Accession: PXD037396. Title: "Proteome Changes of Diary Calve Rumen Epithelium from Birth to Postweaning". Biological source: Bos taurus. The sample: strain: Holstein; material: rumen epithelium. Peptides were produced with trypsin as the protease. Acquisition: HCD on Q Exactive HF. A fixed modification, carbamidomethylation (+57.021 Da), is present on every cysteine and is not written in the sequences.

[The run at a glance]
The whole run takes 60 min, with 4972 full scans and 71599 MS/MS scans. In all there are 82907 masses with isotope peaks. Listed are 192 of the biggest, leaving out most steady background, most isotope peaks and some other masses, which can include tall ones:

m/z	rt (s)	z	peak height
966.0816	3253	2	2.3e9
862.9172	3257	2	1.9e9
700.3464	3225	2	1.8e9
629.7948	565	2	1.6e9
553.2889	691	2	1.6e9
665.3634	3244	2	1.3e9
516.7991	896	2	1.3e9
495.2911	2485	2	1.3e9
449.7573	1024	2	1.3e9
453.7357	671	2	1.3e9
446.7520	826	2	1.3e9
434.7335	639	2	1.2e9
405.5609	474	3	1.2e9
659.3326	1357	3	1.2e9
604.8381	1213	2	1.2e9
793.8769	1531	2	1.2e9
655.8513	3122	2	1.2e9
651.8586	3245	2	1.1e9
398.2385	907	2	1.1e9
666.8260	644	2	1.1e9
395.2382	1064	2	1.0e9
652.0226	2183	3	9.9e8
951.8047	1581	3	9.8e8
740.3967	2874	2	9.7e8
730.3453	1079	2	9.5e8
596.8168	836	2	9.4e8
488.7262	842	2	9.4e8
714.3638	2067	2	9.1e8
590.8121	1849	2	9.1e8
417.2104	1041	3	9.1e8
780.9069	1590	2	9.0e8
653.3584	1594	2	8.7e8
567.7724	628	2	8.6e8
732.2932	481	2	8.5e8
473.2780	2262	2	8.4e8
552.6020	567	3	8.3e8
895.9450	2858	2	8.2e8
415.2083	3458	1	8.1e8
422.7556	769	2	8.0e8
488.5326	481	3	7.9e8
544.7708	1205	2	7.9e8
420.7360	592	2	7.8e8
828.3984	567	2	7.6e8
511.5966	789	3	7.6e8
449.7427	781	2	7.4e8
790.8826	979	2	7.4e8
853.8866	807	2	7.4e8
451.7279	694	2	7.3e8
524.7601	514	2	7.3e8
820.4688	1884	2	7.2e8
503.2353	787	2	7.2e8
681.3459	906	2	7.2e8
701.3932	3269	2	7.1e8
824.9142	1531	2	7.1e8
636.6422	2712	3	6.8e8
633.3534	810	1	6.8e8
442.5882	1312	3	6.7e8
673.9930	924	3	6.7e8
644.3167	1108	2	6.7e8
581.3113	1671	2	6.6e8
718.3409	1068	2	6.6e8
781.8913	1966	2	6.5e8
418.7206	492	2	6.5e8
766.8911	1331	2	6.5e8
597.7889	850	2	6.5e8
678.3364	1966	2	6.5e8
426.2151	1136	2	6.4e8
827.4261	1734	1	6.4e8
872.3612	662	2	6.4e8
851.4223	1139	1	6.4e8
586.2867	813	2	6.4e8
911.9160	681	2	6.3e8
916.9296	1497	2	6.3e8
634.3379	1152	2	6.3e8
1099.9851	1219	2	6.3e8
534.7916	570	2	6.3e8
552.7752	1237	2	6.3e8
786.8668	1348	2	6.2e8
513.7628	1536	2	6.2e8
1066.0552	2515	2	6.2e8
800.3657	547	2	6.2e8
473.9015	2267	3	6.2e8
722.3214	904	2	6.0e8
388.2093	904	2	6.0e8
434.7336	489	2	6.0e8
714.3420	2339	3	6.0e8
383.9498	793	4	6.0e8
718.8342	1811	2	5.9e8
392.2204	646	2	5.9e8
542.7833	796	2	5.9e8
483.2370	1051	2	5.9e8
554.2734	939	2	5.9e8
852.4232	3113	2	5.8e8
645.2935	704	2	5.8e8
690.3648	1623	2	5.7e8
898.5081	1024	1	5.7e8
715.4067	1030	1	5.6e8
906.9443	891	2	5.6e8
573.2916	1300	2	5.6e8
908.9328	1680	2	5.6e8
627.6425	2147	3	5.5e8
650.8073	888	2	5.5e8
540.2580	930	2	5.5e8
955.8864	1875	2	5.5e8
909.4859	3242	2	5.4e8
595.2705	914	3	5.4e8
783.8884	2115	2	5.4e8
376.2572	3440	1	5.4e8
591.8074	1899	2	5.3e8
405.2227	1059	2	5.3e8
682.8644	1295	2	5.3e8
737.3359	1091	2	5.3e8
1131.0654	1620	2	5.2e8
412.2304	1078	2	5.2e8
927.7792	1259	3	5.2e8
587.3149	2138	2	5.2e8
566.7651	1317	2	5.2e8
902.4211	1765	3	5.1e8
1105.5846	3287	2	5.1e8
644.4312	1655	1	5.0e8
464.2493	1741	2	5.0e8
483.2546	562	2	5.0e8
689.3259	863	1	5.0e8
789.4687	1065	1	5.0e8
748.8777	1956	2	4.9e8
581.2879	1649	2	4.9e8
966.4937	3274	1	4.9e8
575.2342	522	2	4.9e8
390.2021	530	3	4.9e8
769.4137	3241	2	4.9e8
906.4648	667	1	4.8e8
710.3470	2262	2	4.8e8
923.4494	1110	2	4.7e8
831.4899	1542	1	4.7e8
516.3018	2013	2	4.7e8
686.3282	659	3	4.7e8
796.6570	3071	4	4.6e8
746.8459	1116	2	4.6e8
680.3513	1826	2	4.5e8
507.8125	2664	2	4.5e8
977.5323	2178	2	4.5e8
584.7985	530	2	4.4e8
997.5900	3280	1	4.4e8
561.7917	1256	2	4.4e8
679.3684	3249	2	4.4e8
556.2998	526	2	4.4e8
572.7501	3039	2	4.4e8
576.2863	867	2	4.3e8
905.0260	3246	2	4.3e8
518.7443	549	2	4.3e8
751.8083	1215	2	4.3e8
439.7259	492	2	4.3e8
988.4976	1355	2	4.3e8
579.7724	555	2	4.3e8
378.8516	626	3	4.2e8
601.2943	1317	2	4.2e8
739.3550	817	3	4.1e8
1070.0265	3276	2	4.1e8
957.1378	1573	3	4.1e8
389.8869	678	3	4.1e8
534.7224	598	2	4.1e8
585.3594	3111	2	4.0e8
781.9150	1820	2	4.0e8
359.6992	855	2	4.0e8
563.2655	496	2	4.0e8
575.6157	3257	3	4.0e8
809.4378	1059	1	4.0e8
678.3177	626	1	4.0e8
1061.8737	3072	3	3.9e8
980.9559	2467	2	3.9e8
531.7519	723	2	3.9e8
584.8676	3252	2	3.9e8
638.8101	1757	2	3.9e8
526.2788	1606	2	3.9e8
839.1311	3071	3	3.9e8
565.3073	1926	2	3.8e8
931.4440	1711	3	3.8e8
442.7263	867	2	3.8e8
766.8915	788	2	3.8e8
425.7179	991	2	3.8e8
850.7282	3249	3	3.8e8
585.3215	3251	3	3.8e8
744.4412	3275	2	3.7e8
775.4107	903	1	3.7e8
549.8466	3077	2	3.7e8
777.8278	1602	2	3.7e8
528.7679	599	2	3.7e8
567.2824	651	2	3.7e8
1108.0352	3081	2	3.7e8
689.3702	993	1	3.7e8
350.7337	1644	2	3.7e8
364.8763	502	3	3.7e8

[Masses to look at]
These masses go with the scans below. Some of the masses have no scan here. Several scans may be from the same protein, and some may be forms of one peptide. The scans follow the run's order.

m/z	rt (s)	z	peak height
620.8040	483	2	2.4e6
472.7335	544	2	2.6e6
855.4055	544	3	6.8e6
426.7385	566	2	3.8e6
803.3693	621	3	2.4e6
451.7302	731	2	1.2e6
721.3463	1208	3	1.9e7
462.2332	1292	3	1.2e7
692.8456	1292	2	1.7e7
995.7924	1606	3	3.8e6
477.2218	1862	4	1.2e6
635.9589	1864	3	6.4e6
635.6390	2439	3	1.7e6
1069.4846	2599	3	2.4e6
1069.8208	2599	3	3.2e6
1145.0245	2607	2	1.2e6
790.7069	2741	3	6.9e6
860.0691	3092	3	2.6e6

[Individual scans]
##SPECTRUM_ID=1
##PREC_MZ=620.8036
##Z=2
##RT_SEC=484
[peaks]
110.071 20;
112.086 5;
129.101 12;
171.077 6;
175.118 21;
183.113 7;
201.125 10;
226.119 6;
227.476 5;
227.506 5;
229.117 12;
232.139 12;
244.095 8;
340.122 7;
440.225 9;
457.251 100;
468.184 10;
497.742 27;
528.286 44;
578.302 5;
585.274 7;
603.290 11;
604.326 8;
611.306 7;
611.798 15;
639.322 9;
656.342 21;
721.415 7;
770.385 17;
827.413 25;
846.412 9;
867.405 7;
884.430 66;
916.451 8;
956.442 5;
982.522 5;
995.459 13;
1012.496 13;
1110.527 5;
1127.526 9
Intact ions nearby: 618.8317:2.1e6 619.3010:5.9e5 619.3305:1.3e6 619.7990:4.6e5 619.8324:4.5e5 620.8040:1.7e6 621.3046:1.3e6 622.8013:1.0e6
Proposed sequence: LDQGGNQAPQGR [99%]
Source protein: Urea transporter 1 (SLC14A1, Q5QF96)
Marked peaks:
y1 175.118
y2 232.139
y4 457.251
y5 528.286
y6 656.342
y7 770.385
y8 827.413
y9 884.430
y10 1012.496
y11 1127.526
b2 229.117
b6 585.274
y4-NH3 440.225
y6-NH3 639.322
y9-NH3 867.405
y10-NH3 995.459
a2 201.125
p-H2O(2+) 611.798
internal PQ 226.119
imm. R-NH3 112.086

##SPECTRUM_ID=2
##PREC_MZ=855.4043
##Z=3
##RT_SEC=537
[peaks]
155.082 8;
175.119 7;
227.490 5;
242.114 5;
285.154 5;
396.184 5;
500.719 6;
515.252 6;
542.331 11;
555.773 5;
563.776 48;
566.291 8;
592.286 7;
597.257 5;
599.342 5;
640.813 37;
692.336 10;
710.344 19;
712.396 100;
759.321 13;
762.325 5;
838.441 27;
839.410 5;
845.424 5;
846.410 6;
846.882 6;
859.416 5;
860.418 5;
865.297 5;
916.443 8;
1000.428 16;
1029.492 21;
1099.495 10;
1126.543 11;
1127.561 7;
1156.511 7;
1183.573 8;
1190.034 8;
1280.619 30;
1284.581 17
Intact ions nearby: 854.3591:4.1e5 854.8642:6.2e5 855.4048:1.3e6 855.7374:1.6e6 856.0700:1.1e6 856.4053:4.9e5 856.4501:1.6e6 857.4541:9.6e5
Proposed sequence: GESGNKGEP(ox)GAVGQPGPP(ox)GPSGEEGKR [40%]
Source protein: Collagen alpha-2(I) chain (COL1A2, P02465), if the peptide is right
Marked peaks:
y1 175.119
y8 859.416
y9 916.443
y10 1029.492
y10(2+) 515.252
y11 1126.543
y11(2+) 563.776
y12 1183.573
y12(2+) 592.286
y13 1280.619
y13(2+) 640.813
b8 759.321
b11 1000.428
b11(2+) 500.719
b12 1099.495
b13 1156.511
b14 1284.581
internal PG 155.082
internal P(ox)GA 242.114
internal VGQ 285.154
y8 13C 860.418

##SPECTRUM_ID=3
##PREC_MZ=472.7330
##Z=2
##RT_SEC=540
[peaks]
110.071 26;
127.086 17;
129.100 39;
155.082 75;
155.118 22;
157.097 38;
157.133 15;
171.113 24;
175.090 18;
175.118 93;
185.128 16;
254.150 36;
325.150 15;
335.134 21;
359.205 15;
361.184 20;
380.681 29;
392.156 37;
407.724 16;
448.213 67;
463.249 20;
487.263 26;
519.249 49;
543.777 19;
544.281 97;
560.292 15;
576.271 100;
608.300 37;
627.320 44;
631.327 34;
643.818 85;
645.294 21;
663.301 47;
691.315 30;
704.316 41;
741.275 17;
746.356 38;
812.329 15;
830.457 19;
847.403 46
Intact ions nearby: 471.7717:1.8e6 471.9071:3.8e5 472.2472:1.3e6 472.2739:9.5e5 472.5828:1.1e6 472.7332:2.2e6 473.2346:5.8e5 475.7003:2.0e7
Proposed sequence: (+26)-AGVM(ox)GPAGSR [90%]
Source protein: Collagen alpha-2(I) chain (COL1A2, P02465)
Marked peaks:
y1 175.118
y5 487.263
y6 544.281
y7 691.315
y9 847.403
b2 155.082
b3 254.150
y7-CH4SO 627.320
a2 127.086

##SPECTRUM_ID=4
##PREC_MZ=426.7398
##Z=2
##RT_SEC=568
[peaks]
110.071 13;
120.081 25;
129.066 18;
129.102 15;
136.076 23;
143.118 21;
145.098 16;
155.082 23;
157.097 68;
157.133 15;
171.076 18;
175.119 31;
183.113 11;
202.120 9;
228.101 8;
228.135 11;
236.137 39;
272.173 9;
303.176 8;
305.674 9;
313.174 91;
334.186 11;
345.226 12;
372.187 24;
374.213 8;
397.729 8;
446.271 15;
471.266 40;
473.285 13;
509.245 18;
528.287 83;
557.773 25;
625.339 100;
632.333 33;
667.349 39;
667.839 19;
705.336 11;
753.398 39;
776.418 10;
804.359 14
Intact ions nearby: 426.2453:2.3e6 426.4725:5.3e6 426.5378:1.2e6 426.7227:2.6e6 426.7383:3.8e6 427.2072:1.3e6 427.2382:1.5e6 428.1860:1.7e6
Proposed sequence: VGAPGPAGAR [99%]
Source protein: Collagen alpha-2(I) chain (COL1A2, P02465)
Marked peaks:
y1 175.119
y3 303.176
y4 374.213
y5 471.266
y5(2+) 236.137
y6 528.287
y7 625.339
y7(2+) 313.174
y9 753.398
b2 157.097
b3 228.135
a2 129.102
internal GA 129.066
internal PG 155.082

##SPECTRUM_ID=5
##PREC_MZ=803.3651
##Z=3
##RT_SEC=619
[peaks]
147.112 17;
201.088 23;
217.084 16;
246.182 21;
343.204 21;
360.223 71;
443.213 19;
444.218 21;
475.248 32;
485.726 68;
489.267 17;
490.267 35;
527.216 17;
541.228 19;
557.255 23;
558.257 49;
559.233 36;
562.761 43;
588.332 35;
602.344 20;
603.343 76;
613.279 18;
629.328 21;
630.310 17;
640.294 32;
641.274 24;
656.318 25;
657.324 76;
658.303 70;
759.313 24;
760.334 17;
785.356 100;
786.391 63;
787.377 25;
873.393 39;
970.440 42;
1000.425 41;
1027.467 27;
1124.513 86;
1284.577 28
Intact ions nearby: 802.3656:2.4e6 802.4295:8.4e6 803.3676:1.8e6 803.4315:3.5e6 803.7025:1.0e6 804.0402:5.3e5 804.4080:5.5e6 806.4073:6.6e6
Proposed sequence: GESGNKGEP(ox)GAVGQPGPP(ox)GPSGEEGK [35%]
Source protein: Collagen alpha-2(I) chain (COL1A2, P02465), if the peptide is right
Marked peaks:
y1 147.112
y8 760.334
y9 873.393
y10 970.440
y10(2+) 485.726
y11 1027.467
y12 1124.513
y12(2+) 562.761
b8 759.313
b11 1000.425
b14 1284.577

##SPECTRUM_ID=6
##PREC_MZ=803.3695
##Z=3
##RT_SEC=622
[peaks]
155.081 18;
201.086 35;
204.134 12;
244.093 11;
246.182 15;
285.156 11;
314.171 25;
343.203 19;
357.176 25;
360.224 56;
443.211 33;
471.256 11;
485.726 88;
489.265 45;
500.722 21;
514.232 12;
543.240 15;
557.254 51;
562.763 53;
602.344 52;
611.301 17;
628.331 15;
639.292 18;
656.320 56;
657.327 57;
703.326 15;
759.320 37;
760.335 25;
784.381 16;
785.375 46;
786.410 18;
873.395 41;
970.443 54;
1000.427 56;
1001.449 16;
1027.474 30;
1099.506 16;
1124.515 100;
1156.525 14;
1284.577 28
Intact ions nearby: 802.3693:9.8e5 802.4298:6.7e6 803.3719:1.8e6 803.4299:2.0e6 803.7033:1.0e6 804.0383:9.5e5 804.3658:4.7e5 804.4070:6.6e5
Proposed sequence: GESGNKGEP(ox)GAVGQPGPP(ox)GPSGEEGK [40%]
Source protein: Collagen alpha-2(I) chain (COL1A2, P02465), if the peptide is right
Marked peaks:
y2 204.134
y7 703.326
y8 760.335
y9 873.395
y10 970.443
y10(2+) 485.726
y11 1027.474
y11(2+) 514.232
y12 1124.515
y12(2+) 562.763
b8 759.320
b11 1000.427
b11(2+) 500.722
b12 1099.506
b13 1156.525
b14 1284.577
internal PG 155.081
internal VGQ 285.156

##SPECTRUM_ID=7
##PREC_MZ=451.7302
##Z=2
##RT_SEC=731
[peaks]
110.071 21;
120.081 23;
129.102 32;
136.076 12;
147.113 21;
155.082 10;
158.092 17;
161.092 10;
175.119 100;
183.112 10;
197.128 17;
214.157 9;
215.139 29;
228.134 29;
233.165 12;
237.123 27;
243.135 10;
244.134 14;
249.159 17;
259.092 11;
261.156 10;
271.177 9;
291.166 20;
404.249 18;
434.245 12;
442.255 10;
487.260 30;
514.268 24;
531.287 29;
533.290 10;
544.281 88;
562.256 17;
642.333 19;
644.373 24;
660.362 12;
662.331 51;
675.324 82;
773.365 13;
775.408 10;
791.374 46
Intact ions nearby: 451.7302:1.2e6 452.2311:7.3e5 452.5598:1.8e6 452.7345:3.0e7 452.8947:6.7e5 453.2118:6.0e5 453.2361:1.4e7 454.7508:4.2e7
Relative to scan 3, the neutral mass is about 42.01 Da lighter. The peaks in common include scan 3's y1, y5 and y6.
Proposed sequence: AGVMGPAGSR [90%]
Source protein: Collagen alpha-2(I) chain (COL1A2, P02465)
Marked peaks:
y1 175.119
y5 487.260
y5(2+) 244.134
y6 544.281
y7 675.324
b3 228.134
y1-NH3 158.092

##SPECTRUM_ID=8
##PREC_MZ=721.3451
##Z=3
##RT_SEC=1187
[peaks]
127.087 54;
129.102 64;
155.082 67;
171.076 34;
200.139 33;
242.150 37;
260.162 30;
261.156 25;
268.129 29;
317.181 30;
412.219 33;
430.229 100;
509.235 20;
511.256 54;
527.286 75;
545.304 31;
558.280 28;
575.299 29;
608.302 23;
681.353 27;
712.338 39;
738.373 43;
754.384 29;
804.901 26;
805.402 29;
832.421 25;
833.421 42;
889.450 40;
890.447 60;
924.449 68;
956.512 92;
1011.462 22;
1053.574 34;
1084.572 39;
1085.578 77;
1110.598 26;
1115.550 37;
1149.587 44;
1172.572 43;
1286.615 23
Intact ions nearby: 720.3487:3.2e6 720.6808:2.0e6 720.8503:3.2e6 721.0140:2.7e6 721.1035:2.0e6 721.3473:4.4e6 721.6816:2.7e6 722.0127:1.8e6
Proposed sequence: GAP(ox)GPDGNNGAQGPP(ox)GLQGVQGGK [35%]
Source protein: Collagen alpha-2(I) chain (COL1A2, P02465), if the peptide is right
Marked peaks:
y3 261.156
y6 545.304
y10 956.512
y11 1053.574
y11(2+) 527.286
y12 1110.598
y1-H2O 129.102

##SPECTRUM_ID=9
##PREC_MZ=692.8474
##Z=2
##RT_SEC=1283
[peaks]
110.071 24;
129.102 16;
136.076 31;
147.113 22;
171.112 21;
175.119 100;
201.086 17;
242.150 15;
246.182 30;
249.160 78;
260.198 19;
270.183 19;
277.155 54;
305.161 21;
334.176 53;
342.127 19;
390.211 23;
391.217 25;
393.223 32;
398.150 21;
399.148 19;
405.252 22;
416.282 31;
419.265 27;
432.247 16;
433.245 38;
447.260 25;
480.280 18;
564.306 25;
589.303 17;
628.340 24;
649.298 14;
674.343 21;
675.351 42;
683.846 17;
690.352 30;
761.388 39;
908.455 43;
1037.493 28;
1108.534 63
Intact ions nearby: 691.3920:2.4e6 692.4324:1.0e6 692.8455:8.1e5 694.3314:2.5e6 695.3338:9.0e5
Proposed sequence: YLAEFATGNDRK [99%]
Source protein: 14-3-3 protein epsilon (YWHAE, P62261)
Marked peaks:
y1 147.113
y5 589.303
y6 690.352
y7 761.388
y8 908.455
y9 1037.493
y10 1108.534
b2 277.155
y1-H2O 129.102
a2 249.160
imm. Y 136.076

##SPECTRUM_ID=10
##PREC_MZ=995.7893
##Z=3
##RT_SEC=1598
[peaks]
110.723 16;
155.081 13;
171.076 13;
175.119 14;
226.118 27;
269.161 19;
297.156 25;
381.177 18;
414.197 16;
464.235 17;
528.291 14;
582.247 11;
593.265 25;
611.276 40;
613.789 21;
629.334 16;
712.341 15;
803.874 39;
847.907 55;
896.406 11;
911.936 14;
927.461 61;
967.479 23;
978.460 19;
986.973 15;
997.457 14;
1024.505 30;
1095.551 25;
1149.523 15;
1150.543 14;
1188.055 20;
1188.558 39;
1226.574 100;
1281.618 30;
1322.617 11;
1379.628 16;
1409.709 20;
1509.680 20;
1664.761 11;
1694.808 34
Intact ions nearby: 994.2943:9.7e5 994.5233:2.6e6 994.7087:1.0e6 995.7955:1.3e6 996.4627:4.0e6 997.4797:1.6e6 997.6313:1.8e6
Proposed sequence: GPP(ox)GASGAPGPQGFQGPPGEP(ox)GEP(ox)GQTGPAGAR [35%]
Source protein: Collagen alpha-2(I) chain (COL1A2, P02465), if the peptide is right
Marked peaks:
y1 175.119
y6 528.291
y7 629.334
y10 927.461
y10(2+) 464.235
y13 1226.574
y13(2+) 613.789
y16 1509.680
y17(2+) 803.874
y19(2+) 896.406
y25(2+) 1188.055
b2 155.081
b8 611.276
b15 1322.617
b16 1379.628
b8-H2O 593.265
internal P(ox)G 171.076
internal PQ 226.118
internal PAGA 297.156
internal PPGE 381.177
y25(2+) 13C 1188.558

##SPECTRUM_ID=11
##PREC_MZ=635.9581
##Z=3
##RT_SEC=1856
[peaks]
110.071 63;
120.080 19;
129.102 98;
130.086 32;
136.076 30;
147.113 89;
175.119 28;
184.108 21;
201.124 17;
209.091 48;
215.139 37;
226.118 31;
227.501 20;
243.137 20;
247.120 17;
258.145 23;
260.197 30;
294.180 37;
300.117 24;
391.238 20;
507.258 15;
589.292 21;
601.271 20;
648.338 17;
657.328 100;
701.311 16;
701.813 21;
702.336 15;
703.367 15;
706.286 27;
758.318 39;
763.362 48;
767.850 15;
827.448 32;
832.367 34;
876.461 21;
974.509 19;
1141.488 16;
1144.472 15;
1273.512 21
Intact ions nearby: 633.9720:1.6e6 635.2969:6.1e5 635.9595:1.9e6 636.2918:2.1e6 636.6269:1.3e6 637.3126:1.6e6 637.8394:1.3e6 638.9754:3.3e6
Proposed sequence: NKEDQYDHLDAADMLK [99%]
Source protein: Heat shock 70 kDa protein 4 (HSPA4, E1BBY7)
Marked peaks:
y1 147.113
y2 260.197
y3 391.238
y6 648.338
y7 763.362
y9(2+) 507.258
y13(2+) 767.850
y14(2+) 832.367
b13(2+) 758.318
y1-H2O 129.102
y1-NH3 130.086
y12-NH3(2+) 701.813
b2-NH3 226.118
internal KE 258.145
imm. H 110.071
imm. Y 136.076

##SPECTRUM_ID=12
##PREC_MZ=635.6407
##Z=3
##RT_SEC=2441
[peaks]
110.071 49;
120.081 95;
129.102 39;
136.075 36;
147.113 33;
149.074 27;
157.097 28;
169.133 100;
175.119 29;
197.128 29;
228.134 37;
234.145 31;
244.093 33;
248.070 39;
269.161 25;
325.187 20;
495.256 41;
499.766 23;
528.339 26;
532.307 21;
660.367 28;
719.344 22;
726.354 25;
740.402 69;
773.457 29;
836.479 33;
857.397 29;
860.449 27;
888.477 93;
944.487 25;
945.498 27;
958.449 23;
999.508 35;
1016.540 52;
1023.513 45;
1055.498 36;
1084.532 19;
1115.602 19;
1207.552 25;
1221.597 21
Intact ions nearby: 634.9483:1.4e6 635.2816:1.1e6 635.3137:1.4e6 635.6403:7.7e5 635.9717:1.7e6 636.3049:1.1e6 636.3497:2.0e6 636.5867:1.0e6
Proposed sequence: PVQEMLSCLQSHPEHI [90%]
Source protein: Glycerol-3-phosphate dehydrogenase [NAD(+)] (GPD1L, A6QQR7)
Marked peaks:
y2 269.161
y4 495.256
y6 719.344
y10 1207.552
b2 197.128
b3 325.187
a2 169.133
imm. H 110.071

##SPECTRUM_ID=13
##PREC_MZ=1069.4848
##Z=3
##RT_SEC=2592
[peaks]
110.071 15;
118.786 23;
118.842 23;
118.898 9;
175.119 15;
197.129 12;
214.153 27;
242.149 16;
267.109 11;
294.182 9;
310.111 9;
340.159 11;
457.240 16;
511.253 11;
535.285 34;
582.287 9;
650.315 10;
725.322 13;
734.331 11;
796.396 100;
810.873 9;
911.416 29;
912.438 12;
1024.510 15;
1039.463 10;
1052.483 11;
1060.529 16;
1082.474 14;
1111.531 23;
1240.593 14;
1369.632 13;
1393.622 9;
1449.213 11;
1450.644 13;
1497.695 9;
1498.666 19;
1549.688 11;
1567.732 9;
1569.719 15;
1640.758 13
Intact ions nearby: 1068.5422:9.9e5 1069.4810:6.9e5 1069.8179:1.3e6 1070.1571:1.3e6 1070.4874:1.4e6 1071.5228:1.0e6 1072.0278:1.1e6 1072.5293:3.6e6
Proposed sequence: QLSQAAASNHSAEDGVAAEEESLDPNQYFK [90%]
Source protein: Lysine--tRNA ligase (KARS1, F1MMK8)
Marked peaks:
y2 294.182
y6 796.396
y7 911.416
y8 1024.510
y9 1111.531
y10 1240.593
y11 1369.632
y12 1498.666
y13 1569.719
y14 1640.758
b2 242.149
b4 457.240
b15(2+) 734.331
b5-NH3 511.253
b6-NH3 582.287
b14-NH3 1393.622
b15-NH3 1450.644
b15-H2O(2+) 725.322
b16-NH3 1549.688
b17-NH3(2+) 810.873
b21-H2O(2+) 1039.463
a2 214.153
internal PNQ 340.159
imm. H 110.071

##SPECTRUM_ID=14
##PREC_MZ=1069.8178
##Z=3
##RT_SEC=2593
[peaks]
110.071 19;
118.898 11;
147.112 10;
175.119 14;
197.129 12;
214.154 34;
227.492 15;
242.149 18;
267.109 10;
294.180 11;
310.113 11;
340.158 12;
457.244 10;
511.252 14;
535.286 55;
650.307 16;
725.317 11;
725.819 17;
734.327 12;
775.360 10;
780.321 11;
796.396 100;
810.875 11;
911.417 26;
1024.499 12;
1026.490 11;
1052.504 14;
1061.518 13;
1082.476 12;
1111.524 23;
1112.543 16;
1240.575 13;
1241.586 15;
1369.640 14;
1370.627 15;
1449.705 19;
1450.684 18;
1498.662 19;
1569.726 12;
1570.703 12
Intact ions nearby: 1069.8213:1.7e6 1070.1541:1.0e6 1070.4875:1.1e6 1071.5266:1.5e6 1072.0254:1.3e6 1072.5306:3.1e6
Proposed sequence: QLSQAAASNHSAEDGVAAEEESLDPNQYFK with an M+1 precursor [70%]; else QLSQAAASN(deam)HSAEDGVAAEEESLDPNQYFK [10%]
Source protein: Lysine--tRNA ligase (KARS1, F1MMK8), if the peptide is right
Marked peaks, assuming the first:
y1 147.112
y2 294.180
y6 796.396
y7 911.417
y8 1024.499
y9 1111.524
y10 1240.575
y11 1369.640
y12 1498.662
y13 1569.726
b2 242.149
b4 457.244
b15(2+) 734.327
b5-NH3 511.252
b15-H2O(2+) 725.317
b15-NH3(2+) 725.819
b16-NH3(2+) 775.360
b17-NH3(2+) 810.875
a2 214.154
internal PNQ 340.158
imm. H 110.071
y10 13C 1241.586

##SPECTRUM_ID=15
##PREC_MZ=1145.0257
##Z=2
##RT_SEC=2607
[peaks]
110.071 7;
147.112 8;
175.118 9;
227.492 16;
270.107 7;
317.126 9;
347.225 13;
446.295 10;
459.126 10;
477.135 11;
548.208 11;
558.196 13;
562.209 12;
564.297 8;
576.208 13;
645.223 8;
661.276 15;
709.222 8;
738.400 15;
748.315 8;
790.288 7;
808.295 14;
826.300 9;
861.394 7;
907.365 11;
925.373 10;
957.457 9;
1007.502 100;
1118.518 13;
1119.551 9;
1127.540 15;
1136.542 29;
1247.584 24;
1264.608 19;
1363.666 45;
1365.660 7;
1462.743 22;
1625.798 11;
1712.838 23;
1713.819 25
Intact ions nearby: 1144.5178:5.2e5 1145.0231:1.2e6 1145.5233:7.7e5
Proposed sequence: no peptide assigned
A peptide near this m/z would explain some peaks: DGSCGVSYVVQEPGDYEVSIK/2 at m/z 1144.52, with y1 147.112, y4 446.295, b6 576.208, y6 738.400, b8 826.300, b9 925.373, y9 1007.502, y10 1136.542, y11 1264.608, y12 1363.666, y13 1462.743, y14 1625.798, y15 1712.838

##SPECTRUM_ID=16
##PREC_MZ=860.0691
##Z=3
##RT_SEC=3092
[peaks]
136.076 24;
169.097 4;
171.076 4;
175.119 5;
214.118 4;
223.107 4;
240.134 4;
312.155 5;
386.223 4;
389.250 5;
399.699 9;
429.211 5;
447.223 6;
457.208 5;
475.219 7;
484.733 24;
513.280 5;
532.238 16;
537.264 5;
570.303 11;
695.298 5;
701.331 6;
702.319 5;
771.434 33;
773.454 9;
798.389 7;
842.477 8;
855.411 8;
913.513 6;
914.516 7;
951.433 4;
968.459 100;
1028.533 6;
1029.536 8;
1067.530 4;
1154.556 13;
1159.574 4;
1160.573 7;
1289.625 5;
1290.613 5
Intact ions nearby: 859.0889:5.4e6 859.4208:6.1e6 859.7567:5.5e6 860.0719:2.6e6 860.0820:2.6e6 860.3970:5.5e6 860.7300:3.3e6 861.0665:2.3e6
Proposed sequence: unidentified

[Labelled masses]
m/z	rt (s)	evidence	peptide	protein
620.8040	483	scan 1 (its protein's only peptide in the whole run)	LDQGGNQAPQGR	SLC14A1 (rests on one peptide)
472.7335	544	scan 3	(+26)-AGVM(ox)GPAGSR	COL1A2
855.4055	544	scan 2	GESGNKGEP(ox)GAVGQPGPP(ox)GPSGEEGKR (only a guess)	COL1A2, if the peptide is right
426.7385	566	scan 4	VGAPGPAGAR	COL1A2
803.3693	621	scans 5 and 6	GESGNKGEP(ox)GAVGQPGPP(ox)GPSGEEGK (only a guess)	COL1A2, if the peptide is right
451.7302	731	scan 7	AGVMGPAGSR	COL1A2
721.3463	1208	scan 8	GAP(ox)GPDGNNGAQGPP(ox)GLQGVQGGK (only a guess)	COL1A2, if the peptide is right
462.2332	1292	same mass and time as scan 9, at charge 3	YLAEFATGNDRK	YWHAE
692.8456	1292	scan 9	YLAEFATGNDRK	YWHAE
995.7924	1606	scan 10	GPP(ox)GASGAPGPQGFQGPPGEP(ox)GEP(ox)GQTGPAGAR (only a guess)	COL1A2, if the peptide is right
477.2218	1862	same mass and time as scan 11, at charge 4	NKEDQYDHLDAADMLK	HSPA4
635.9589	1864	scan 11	NKEDQYDHLDAADMLK	HSPA4
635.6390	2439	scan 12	PVQEMLSCLQSHPEHI	GPD1L
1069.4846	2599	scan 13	QLSQAAASNHSAEDGVAAEEESLDPNQYFK	KARS1
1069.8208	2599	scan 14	QLSQAAASNHSAEDGVAAEEESLDPNQYFK with an M+1 precursor (uncertain)	KARS1, if the peptide is right
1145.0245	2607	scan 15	unassigned	-
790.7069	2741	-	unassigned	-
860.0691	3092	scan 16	unassigned	-

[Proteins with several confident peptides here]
- Scans 3, 4 and 7: 2 peptides of Collagen alpha-2(I) chain (COL1A2, P02465). These scans cover residues 223-232 and 412-421 of its 1364 residues. Scans 2, 5, 6, 8 and 10 may belong here too.